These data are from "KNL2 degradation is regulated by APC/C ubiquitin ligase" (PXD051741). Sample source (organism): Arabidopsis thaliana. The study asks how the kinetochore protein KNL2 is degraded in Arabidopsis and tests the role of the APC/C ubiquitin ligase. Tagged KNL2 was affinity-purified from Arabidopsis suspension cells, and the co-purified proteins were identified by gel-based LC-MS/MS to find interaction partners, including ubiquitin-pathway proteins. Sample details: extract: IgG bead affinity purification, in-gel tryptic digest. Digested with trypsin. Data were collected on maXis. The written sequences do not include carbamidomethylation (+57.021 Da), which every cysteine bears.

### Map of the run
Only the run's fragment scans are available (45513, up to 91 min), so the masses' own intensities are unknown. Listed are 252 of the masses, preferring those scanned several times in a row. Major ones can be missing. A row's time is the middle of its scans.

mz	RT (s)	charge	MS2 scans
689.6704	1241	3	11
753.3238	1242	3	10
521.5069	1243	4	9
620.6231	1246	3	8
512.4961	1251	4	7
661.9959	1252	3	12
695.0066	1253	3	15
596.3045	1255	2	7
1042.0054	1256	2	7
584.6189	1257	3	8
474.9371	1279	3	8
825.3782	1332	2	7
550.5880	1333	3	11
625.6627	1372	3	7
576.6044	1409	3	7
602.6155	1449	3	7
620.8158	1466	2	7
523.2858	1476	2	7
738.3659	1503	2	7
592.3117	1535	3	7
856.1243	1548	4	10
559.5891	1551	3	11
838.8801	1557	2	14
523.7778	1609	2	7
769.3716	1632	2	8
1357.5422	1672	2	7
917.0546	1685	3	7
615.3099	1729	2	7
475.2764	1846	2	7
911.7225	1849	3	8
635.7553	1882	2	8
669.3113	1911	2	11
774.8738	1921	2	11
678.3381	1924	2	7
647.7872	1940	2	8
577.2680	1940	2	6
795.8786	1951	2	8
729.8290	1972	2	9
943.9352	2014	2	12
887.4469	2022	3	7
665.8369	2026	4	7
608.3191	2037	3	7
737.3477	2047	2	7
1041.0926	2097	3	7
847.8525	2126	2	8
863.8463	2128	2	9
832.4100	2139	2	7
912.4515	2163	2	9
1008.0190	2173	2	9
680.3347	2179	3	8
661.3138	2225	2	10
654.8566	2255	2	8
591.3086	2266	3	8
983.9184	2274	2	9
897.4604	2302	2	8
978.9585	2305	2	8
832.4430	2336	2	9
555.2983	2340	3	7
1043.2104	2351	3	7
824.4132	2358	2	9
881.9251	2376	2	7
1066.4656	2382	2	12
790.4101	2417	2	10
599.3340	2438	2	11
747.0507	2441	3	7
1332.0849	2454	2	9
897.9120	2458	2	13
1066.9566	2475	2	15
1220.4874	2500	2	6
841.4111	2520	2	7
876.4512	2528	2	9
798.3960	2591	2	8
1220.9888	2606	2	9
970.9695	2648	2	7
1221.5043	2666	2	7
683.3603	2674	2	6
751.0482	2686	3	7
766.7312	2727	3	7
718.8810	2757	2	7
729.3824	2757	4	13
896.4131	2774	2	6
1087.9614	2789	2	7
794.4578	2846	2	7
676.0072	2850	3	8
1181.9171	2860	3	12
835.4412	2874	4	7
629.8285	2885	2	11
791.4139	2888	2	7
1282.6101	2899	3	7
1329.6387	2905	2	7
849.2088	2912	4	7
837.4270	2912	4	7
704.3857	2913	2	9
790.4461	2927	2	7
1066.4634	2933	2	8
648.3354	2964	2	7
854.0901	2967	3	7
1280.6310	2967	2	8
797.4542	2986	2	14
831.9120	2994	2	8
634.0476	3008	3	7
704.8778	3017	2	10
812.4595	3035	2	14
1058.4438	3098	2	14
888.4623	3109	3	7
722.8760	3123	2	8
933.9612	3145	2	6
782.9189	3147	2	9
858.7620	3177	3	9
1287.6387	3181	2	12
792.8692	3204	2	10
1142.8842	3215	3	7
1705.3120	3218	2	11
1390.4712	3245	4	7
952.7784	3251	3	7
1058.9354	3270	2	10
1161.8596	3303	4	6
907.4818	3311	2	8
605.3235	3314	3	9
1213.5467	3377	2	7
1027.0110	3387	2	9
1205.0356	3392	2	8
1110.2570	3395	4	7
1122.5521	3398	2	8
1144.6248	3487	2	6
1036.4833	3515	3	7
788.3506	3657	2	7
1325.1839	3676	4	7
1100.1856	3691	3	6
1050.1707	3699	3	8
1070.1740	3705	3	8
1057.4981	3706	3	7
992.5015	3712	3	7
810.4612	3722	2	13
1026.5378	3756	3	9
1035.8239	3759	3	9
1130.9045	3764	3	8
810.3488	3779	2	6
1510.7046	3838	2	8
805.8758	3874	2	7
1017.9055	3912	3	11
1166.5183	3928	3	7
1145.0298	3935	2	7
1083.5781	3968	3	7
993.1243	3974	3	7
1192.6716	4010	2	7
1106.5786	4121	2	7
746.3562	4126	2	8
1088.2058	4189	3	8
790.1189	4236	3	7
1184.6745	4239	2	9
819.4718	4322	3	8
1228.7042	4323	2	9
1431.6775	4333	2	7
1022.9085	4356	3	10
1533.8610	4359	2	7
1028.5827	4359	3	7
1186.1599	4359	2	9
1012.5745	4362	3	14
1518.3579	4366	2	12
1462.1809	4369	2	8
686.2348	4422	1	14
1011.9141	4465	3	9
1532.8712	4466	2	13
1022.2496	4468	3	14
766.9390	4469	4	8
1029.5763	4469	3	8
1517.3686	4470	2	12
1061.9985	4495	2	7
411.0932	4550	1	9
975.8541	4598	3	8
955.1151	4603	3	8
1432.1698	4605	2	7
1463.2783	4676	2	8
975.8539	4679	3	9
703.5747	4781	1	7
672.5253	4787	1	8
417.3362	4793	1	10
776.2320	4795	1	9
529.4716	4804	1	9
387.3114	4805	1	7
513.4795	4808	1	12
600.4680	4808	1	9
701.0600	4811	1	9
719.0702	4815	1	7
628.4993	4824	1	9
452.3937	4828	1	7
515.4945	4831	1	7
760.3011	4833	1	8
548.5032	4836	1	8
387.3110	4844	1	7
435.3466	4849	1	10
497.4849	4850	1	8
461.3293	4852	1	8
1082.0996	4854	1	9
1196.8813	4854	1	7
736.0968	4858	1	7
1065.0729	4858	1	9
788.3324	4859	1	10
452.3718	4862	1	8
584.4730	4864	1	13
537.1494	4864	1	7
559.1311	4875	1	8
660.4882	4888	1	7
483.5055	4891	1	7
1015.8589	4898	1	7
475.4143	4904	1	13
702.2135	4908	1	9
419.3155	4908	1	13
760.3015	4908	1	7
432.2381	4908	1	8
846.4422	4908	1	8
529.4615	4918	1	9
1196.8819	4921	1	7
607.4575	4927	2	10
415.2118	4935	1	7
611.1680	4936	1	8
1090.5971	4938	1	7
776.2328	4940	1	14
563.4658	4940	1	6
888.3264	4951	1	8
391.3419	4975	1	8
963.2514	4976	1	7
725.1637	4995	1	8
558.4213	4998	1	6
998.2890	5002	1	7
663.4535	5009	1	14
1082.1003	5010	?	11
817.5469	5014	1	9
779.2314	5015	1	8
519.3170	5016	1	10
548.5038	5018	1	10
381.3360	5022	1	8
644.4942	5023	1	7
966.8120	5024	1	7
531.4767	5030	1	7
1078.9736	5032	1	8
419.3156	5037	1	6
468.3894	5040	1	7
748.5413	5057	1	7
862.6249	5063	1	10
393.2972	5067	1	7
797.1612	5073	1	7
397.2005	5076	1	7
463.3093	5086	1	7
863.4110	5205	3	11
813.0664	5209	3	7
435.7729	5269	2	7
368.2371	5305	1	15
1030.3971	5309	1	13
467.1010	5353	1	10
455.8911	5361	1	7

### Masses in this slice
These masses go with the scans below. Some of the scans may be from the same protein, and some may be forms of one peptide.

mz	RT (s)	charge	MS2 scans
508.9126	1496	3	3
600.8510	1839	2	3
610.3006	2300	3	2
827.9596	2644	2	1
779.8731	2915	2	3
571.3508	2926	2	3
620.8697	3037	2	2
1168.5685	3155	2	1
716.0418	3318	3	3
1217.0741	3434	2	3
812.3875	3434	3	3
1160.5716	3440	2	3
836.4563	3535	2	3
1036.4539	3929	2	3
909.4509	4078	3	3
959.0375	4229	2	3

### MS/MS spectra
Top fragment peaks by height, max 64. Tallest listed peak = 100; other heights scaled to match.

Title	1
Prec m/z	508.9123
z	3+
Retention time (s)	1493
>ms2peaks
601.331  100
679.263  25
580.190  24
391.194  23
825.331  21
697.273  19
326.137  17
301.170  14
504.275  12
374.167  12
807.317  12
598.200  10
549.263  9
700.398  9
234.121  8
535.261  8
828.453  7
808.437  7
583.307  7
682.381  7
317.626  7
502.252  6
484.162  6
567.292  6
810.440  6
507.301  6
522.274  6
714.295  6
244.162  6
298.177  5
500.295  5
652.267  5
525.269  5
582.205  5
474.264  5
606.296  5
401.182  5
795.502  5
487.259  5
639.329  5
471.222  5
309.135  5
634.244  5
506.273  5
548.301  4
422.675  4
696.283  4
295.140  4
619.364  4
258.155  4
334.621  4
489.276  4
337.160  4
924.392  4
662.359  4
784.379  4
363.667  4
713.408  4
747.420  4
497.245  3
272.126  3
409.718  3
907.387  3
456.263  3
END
Annotation: 391.19 is y3, 504.28 is y4, 601.33 is y5, 301.17 is y5^2, 700.40 is y6, 828.45 is y7, 484.16 is b4, 598.20 is b5, 697.27 is b6, 825.33 is b7, 924.39 is b8, 374.17 is y3-NH3, 682.38 is y6-H2O, 810.44 is y7-H2O, 580.19 is b5-H2O, 679.26 is b6-H2O, 807.32 is b7-H2O, 298.18 is PIS internal
Candidates, best first:
* ECGHNVQVPISER, probability 99%

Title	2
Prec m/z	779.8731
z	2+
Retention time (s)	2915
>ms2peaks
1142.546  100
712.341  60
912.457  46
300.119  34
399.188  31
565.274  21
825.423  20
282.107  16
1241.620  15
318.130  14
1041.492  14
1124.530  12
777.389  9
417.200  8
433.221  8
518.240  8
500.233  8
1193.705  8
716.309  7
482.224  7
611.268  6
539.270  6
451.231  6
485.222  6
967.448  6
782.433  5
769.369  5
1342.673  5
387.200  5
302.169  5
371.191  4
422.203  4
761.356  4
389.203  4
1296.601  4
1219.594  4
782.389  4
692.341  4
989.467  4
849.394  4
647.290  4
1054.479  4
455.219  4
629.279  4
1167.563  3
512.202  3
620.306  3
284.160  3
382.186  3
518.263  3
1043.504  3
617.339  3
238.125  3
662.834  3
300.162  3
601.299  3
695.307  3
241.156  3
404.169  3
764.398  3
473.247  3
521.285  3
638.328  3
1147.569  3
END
Annotation: 451.23 is y3, 565.27 is y4, 712.34 is y5, 825.42 is y6, 912.46 is y7, 1041.49 is y8, 1142.55 is y9, 1241.62 is y10, 1342.67 is y11, 318.13 is b3, 417.20 is b4, 518.24 is b5, 647.29 is b6, 433.22 is y3-H2O, 695.31 is y5-NH3, 1124.53 is y9-H2O, 662.83 is y11-H2O^2, 300.12 is b3-H2O, 399.19 is b4-H2O, 500.23 is b5-H2O, 629.28 is b6-H2O, 716.31 is b7-H2O, 389.20 is a4, 284.16 is TTV-H2O internal, 302.17 is TTV internal
Candidates, best first:
* DTTVTESIFNFER, probability 99%

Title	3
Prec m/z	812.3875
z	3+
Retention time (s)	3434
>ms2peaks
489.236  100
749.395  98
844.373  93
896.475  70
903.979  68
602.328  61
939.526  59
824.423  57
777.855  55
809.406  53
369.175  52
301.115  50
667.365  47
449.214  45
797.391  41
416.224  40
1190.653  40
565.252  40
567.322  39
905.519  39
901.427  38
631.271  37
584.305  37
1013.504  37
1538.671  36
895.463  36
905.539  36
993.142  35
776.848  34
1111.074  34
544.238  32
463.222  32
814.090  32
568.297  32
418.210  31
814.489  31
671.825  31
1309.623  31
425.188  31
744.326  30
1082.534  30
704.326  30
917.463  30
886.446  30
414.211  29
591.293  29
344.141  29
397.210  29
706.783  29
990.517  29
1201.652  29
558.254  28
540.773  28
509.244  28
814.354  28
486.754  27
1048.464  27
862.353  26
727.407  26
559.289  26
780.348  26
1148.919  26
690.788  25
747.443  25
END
Annotation: 418.21 is y3, 489.24 is y4, 602.33 is y5, 749.40 is y6, 896.48 is y7, 1082.53 is y9, 671.83 is y11^2, 449.21 is b3, 584.31 is y5-H2O, 777.86 is y13-H2O^2, 463.22 is YEGI internal
Candidates, best first:
* WVYEGIIDDPYGEFFIAENR selected as M+2, probability 90%

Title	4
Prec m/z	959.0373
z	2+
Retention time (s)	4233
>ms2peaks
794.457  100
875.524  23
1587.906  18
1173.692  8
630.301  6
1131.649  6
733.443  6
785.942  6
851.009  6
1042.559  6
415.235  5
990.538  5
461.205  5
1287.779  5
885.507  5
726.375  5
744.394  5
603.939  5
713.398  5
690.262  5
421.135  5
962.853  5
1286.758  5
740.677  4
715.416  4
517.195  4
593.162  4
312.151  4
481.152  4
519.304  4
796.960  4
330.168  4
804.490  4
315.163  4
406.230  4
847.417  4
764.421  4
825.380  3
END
Annotation: 406.23 is y4, 519.30 is y5, 733.44 is y7, 804.49 is y8, 875.52 is y9, 1173.69 is y12, 1286.76 is y13, 1587.91 is y16, 794.46 is y16^2, 851.01 is y17^2, 330.17 is b3, 744.39 is b7, 1042.56 is b10, 785.94 is y16-NH3^2, 312.15 is b3-H2O, 726.38 is b7-H2O, 415.24 is IPGF internal
Candidates, best first:
* DTIPGFLANIAATILTTGK, probability 99%

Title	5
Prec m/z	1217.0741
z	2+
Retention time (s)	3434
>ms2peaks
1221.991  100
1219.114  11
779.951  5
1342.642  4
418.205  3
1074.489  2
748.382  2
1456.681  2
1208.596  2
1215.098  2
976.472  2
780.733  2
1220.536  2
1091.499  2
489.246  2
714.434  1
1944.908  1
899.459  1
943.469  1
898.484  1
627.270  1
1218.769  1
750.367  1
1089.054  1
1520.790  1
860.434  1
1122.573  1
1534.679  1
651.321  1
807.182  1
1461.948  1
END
Annotation: 418.21 is y3, 489.25 is y4, 1342.64 is y11, 1074.49 is y18^2, 976.47 is b8, 1091.50 is b9, 1944.91 is b16
Candidates, best first:
* WVYEGIIDDPYGEFFIAENR, probability 90%

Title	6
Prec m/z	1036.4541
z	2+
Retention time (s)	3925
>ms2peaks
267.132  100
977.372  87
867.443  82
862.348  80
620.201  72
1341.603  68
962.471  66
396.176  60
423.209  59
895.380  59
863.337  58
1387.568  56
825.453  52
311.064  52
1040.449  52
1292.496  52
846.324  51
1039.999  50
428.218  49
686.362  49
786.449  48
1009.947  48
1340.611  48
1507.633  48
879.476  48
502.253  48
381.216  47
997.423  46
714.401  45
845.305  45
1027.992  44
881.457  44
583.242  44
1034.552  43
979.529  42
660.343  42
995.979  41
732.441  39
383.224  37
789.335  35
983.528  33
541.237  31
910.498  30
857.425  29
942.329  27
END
Annotation: 267.13 is y2, 396.18 is y3, 867.44 is y8, 862.35 is b8, 977.37 is b9, 1292.50 is b12, 845.31 is b8-NH3, 1387.57 is b13-H2O
Candidates, best first:
* DTDSNSIEDPMSITGLETF, probability 85%
* other, probability 15%

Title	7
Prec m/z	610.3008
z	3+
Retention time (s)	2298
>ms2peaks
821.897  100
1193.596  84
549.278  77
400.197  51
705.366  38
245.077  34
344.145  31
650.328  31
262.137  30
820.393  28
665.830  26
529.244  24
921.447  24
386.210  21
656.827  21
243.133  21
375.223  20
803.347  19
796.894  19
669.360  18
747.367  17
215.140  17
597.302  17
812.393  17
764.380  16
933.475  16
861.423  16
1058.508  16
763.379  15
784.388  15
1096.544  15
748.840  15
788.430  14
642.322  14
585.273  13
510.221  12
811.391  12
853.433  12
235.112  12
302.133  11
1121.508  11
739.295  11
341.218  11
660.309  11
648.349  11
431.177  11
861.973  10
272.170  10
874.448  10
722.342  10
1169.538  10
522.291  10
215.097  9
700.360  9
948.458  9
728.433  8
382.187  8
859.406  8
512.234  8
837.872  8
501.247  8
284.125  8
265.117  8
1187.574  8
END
Annotation: 262.14 is y2, 375.22 is y3, 522.29 is y4, 669.36 is y5, 784.39 is y6, 921.45 is y7, 1058.51 is y8, 650.33 is y10^2, 764.38 is y12^2, 821.90 is y13^2, 302.13 is b3, 431.18 is b4, 1169.54 is y9-NH3, 585.27 is y9-NH3^2, 284.13 is b3-H2O, 512.23 is b5-H2O, 341.22 is VIQ internal, 344.15 is VDE internal
Candidates, best first:
* SVDEVIQHHDFFLDK, probability 99%

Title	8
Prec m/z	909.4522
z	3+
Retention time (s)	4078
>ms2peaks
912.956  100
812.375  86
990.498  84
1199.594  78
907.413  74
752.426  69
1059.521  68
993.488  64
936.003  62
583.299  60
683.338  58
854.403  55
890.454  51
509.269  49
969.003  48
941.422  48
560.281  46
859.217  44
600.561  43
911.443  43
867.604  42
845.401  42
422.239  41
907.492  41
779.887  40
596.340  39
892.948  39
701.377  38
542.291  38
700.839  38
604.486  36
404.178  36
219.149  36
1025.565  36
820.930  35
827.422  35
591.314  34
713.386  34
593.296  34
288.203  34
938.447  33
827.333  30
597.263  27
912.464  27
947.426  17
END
Annotation: 422.24 is y3, 509.27 is y4, 683.34 is y6, 812.38 is y7, 911.44 is y8, 820.93 is y14^2, 1199.59 is b9
Candidates, best first:
* IFPLCEYYLLIDQFVESSSQFK, probability 90%

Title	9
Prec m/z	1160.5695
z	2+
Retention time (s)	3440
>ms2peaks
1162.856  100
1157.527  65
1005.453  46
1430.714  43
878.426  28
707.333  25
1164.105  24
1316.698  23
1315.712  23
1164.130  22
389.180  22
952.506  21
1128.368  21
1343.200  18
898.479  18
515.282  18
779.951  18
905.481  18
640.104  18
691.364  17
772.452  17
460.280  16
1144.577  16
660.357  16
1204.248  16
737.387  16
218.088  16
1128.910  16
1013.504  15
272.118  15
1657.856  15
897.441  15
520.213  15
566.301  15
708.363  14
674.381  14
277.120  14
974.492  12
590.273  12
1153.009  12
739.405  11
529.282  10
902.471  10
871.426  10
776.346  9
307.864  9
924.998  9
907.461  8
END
Annotation: 460.28 is y4, 772.45 is y7, 566.30 is y10^2, 1315.71 is y12, 1430.71 is y13, 1657.86 is y15, 1005.45 is b9
Candidates, best first:
* EDSIAFQVDPSMDLALQELAK, probability 90%

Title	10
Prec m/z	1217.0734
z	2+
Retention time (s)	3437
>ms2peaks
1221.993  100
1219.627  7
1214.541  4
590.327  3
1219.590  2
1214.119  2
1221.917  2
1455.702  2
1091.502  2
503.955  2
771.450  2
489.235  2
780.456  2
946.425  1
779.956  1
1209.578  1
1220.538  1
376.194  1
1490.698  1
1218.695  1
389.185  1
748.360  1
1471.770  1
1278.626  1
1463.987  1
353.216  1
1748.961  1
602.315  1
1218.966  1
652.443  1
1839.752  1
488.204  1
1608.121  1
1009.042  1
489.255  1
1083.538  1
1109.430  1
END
Annotation: 489.24 is y4, 602.32 is y5, 748.36 is b6, 1091.50 is b9
Candidates, best first:
* WVYEGIIDDPYGEFFIAENR, probability 60%
* other, probability 40%

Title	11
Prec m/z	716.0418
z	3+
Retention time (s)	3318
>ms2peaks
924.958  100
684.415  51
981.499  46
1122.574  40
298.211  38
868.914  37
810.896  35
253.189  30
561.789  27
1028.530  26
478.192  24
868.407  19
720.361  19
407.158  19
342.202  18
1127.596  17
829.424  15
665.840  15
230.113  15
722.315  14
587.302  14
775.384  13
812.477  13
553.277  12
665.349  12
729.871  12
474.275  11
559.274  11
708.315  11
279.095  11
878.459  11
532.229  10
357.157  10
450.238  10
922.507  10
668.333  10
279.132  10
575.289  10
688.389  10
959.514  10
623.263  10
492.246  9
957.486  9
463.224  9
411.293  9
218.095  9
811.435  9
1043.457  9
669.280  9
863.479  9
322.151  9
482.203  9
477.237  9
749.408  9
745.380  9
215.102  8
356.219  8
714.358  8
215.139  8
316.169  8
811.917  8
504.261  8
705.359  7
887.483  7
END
Annotation: 450.24 is y3, 587.30 is y4, 829.42 is y6, 957.49 is y7, 1028.53 is y8, 1127.60 is y9, 665.35 is y11^2, 810.90 is y13^2, 868.41 is y14^2, 924.96 is y15^2, 981.50 is y16^2, 298.21 is b3, 411.29 is b4, 811.44 is y6-H2O, 720.36 is y12-H2O^2, 342.20 is LLD internal, 478.19 is DYQA internal, 868.91 is y14^2 iso1
Candidates, best first:
* ALLLDYQAMVAQLEHQFR, probability 99%

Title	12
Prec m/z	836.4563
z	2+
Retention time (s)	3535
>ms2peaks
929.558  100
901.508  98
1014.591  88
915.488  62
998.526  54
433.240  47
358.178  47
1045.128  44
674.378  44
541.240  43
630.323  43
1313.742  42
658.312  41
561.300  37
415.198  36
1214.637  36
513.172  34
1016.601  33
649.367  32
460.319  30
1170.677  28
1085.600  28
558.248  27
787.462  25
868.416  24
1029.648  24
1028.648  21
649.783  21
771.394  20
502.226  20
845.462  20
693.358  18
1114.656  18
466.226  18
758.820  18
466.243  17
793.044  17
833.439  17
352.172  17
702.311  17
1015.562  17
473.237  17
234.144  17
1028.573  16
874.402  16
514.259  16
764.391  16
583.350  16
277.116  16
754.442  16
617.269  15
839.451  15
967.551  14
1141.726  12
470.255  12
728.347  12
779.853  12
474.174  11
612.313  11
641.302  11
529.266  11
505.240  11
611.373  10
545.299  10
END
Annotation: 433.24 is y4, 561.30 is y5, 674.38 is y6, 787.46 is y7, 901.51 is y8, 1014.59 is y9, 1170.68 is y11, 358.18 is b3, 415.20 is b4, 502.23 is b5, 658.31 is b7, 771.39 is b8, 998.53 is b10, 649.37 is y13-NH3^2, 541.24 is b6-H2O, 868.42 is b9-NH3, 630.32 is a7
Candidates, best first:
* [Gln->pyro-Glu]-QFVGSGVLNLLQSQAK, probability 99%

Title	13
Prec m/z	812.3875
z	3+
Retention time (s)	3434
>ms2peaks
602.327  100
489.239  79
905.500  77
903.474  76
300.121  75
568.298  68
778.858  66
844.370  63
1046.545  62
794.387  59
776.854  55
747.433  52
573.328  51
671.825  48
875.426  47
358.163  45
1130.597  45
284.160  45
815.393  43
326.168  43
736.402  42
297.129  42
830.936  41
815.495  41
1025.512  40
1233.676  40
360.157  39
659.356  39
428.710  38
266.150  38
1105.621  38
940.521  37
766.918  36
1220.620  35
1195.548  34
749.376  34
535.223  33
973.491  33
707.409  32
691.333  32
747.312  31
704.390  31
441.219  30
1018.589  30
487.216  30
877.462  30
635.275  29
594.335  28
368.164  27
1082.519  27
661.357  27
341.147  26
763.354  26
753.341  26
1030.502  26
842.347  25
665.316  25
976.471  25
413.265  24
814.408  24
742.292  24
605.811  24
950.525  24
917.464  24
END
Annotation: 489.24 is y4, 602.33 is y5, 749.38 is y6, 1025.51 is y8, 1082.52 is y9, 671.83 is y11^2, 635.28 is b5, 976.47 is b8
Candidates, best first:
* WVYEGIIDDPYGEFFIAENR selected as M+2, probability 90%

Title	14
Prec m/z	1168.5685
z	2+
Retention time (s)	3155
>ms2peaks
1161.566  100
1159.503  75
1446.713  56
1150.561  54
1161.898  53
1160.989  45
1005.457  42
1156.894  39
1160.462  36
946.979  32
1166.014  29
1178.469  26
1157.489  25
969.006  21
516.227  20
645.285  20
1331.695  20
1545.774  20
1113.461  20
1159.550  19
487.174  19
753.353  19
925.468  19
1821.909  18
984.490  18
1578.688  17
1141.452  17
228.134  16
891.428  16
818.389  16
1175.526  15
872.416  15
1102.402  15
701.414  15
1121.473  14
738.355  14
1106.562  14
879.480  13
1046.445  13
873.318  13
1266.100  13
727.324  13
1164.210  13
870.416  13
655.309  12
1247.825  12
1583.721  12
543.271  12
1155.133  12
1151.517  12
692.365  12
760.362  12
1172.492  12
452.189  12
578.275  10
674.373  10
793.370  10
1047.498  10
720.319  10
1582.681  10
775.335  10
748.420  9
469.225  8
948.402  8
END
Relative to scan 9, the neutral mass is about 16.00 Da heavier. Shared peaks include scan 9's b9. Moved by the same mass: scan 9's y12 to 1331.70, y13 to 1446.71.
Annotation: 701.41 is y6, 1331.70 is y12, 1446.71 is y13, 1545.77 is y14, 516.23 is b5, 1005.46 is b9, 645.29 is b6-H2O, 872.42 is b8-H2O, 1172.49 is b11-NH3, 1159.55 is precursor-H2O^2
Candidates, best first:
* EDSIAFQVDPSM[Oxidation]DLALQELAK, probability 90%

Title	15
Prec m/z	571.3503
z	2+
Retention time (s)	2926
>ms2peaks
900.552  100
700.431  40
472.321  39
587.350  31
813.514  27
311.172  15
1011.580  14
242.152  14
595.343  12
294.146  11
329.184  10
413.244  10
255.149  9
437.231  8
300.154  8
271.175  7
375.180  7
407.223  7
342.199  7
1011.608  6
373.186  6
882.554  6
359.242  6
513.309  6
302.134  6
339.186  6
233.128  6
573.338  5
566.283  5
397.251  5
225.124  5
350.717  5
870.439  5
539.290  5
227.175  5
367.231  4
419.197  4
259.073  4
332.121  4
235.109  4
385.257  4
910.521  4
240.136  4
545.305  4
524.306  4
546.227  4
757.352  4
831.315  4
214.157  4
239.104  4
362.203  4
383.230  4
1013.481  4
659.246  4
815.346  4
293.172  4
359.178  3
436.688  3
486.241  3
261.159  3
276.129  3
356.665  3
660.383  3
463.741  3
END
Annotation: 359.24 is y3, 472.32 is y4, 587.35 is y5, 700.43 is y6, 350.72 is y6^2, 813.51 is y7, 900.55 is y8, 242.15 is b2, 329.18 is b3, 271.18 is y2-NH3, 882.55 is y8-H2O, 1011.58 is y9-NH3, 225.12 is b2-NH3, 311.17 is b3-H2O, 214.16 is a2, 227.18 is LL internal, 300.15 is DLA internal, 342.20 is LLD internal
Candidates, best first:
* LQSLLDLALR, probability 99%

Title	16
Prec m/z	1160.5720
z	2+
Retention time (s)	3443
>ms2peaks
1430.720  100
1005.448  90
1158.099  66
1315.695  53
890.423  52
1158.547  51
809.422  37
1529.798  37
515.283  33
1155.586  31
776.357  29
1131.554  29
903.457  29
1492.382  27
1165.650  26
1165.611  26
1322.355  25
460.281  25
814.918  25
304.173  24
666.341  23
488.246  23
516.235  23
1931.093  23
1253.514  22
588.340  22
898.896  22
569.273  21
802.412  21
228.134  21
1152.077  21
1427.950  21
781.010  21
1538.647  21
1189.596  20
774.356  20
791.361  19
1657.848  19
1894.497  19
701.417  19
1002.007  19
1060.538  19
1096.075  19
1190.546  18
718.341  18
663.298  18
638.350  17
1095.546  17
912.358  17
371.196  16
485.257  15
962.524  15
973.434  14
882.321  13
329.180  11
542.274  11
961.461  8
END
The same precursor as scan 9 and at about the same time. The peaks in common include that scan's b9, y4, y12, y13 and y15.
Annotation: 460.28 is y4, 588.34 is y5, 701.42 is y6, 1315.70 is y12, 1430.72 is y13, 1529.80 is y14, 1657.85 is y15, 516.24 is b5, 663.30 is b6, 791.36 is b7, 890.42 is b8, 1005.45 is b9, 1152.08 is precursor-NH3^2, 371.20 is LQE internal
Candidates, best first:
* EDSIAFQVDPSMDLALQELAK, probability 90%

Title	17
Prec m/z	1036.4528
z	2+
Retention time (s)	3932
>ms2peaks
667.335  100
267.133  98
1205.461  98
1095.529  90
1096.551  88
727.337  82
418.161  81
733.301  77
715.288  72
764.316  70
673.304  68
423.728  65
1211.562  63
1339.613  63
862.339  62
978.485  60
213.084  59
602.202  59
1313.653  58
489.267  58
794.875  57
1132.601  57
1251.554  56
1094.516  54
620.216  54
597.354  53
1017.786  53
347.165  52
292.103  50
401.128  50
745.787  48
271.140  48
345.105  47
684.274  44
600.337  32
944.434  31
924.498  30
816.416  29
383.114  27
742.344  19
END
Annotation: 267.13 is y2, 667.34 is y6, 1095.53 is y10, 1339.61 is y12, 620.22 is b6, 733.30 is b7, 862.34 is b8, 1205.46 is b11, 401.13 is b4-H2O, 602.20 is b6-H2O, 715.29 is b7-H2O
Candidates, best first:
* DTDSNSIEDPMSITGLETF, probability 90%

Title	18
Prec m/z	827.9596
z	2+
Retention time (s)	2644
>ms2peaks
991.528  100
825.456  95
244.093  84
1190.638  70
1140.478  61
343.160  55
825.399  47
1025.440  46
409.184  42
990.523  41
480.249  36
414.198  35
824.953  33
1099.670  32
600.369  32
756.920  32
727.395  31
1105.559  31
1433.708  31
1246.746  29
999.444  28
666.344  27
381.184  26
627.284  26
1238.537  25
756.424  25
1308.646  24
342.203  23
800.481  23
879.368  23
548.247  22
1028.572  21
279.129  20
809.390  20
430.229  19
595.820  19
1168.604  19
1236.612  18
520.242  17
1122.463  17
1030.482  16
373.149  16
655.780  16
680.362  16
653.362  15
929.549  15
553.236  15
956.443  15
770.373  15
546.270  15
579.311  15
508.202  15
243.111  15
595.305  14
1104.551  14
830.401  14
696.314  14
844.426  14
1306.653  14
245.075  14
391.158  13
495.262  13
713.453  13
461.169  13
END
Annotation: 1099.67 is y10, 1246.75 is y11, 756.92 is y13^2, 409.18 is b4, 627.28 is b6, 414.20 is b8^2, 956.44 is b9, 1168.60 is b11, 696.31 is b7-H2O, 809.39 is b8-H2O, 381.18 is a4
Candidates, best first:
* AAHEFASIELVNLIK, probability 99%

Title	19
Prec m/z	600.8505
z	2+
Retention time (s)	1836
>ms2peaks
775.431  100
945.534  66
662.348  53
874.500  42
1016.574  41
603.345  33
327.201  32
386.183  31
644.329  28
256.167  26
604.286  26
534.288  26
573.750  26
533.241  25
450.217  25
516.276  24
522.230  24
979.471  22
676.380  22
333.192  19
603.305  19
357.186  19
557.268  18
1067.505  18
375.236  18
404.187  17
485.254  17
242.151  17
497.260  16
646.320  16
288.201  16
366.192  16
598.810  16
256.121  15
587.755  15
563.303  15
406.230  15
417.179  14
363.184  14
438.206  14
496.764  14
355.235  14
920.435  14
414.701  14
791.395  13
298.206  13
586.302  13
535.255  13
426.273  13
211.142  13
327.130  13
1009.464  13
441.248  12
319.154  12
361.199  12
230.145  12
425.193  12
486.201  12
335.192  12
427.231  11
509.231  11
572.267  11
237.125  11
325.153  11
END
Annotation: 335.19 is y3, 406.23 is y4, 534.29 is y5, 662.35 is y6, 775.43 is y7, 874.50 is y8, 945.53 is y9, 1016.57 is y10, 256.17 is b3, 327.20 is b4, 426.27 is b5, 516.28 is y5-H2O, 242.15 is AAV internal, 355.24 is LAAV internal, 441.25 is IQQA internal
Candidates, best first:
* ALAAVIQQASTK, probability 99%

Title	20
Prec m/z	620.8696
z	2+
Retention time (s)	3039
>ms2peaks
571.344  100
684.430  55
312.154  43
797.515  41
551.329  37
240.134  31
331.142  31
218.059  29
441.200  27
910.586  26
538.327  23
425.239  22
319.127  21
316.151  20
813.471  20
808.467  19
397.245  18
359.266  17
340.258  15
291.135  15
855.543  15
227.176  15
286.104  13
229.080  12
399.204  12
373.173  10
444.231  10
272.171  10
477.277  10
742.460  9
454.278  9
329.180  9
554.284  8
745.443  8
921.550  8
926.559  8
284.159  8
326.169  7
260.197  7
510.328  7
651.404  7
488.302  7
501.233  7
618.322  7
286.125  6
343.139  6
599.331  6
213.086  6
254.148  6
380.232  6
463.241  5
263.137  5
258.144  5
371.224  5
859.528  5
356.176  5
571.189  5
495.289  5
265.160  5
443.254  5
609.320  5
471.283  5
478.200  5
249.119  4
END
Annotation: 260.20 is y2, 359.27 is y3, 571.34 is y5, 684.43 is y6, 797.52 is y7, 910.59 is y8, 218.06 is b2, 331.14 is b3, 444.23 is b4, 312.15 is PDV internal, 326.17 is LPD internal, 340.26 is LLL internal, 425.24 is LPDV internal
Candidates, best first:
* GCLLLLPDVLK, probability 99%

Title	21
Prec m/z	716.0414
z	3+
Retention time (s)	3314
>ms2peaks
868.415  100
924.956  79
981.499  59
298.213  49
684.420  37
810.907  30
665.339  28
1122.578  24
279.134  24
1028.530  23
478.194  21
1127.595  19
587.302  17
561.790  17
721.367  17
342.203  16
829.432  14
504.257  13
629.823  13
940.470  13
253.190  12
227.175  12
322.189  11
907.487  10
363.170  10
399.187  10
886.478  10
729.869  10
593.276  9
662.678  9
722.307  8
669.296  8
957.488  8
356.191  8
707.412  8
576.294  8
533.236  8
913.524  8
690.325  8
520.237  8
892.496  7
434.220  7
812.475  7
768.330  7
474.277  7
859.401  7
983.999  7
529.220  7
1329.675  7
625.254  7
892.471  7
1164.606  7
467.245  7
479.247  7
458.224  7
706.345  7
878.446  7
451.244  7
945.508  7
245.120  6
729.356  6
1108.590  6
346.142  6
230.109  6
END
The same precursor as scan 11 and at about the same time. Recurring here: that scan's y7, y8, y9, y11^2, y13^2, y14^2, y15^2 and y16^2.
Annotation: 322.19 is y2, 587.30 is y4, 829.43 is y6, 957.49 is y7, 479.25 is y7^2, 1028.53 is y8, 1127.60 is y9, 629.82 is y10^2, 1329.68 is y11, 665.34 is y11^2, 810.91 is y13^2, 868.42 is y14^2, 924.96 is y15^2, 981.50 is y16^2, 298.21 is b3, 940.47 is y7-NH3, 859.40 is y14-H2O^2, 227.18 is LL internal, 342.20 is LLD internal, 478.19 is DYQA internal, 520.24 is LDYQ internal
Candidates, best first:
* ALLLDYQAMVAQLEHQFR, probability 99%

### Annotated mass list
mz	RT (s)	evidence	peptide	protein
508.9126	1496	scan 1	ECGHNVQVPISER	GCP2
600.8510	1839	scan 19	ALAAVIQQASTK	GCP2
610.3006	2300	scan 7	SVDEVIQHHDFFLDK	GCP2
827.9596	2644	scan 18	AAHEFASIELVNLIK	GCP2
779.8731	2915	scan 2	DTTVTESIFNFER	GCP2
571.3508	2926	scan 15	LQSLLDLALR	GCP2
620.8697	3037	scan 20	GCLLLLPDVLK	GCP2
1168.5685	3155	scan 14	EDSIAFQVDPSM[Oxidation]DLALQELAK	GCP2
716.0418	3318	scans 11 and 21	ALLLDYQAMVAQLEHQFR	GCP2
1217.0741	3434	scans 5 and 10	WVYEGIIDDPYGEFFIAENR	GCP2
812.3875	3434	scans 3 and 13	WVYEGIIDDPYGEFFIAENR selected as M+2	GCP2
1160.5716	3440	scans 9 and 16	EDSIAFQVDPSMDLALQELAK	GCP2
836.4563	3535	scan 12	[Gln->pyro-Glu]-QFVGSGVLNLLQSQAK	GCP2
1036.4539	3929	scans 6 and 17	DTDSNSIEDPMSITGLETF	GCP2
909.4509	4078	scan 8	IFPLCEYYLLIDQFVESSSQFK	GCP2
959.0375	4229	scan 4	DTIPGFLANIAATILTTGK	GCP2

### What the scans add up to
- Scans 1, 2, 3, 4, 5, 6, 7, 8, 9, 11, 12, 13, 14, 15, 16, 17, 18, 19, 20 and 21: 14 peptides of Gamma-tubulin complex component 2 (GCP2, Q9C5H9). These scans cover residues 92-112, 114-135, 149-166, 188-215, 245-264, 288-306, 313-325, 343-357, 404-413, 444-462, 563-577, 581-591 and 630-642 of its 678 residues. Scan 10 may belong here too.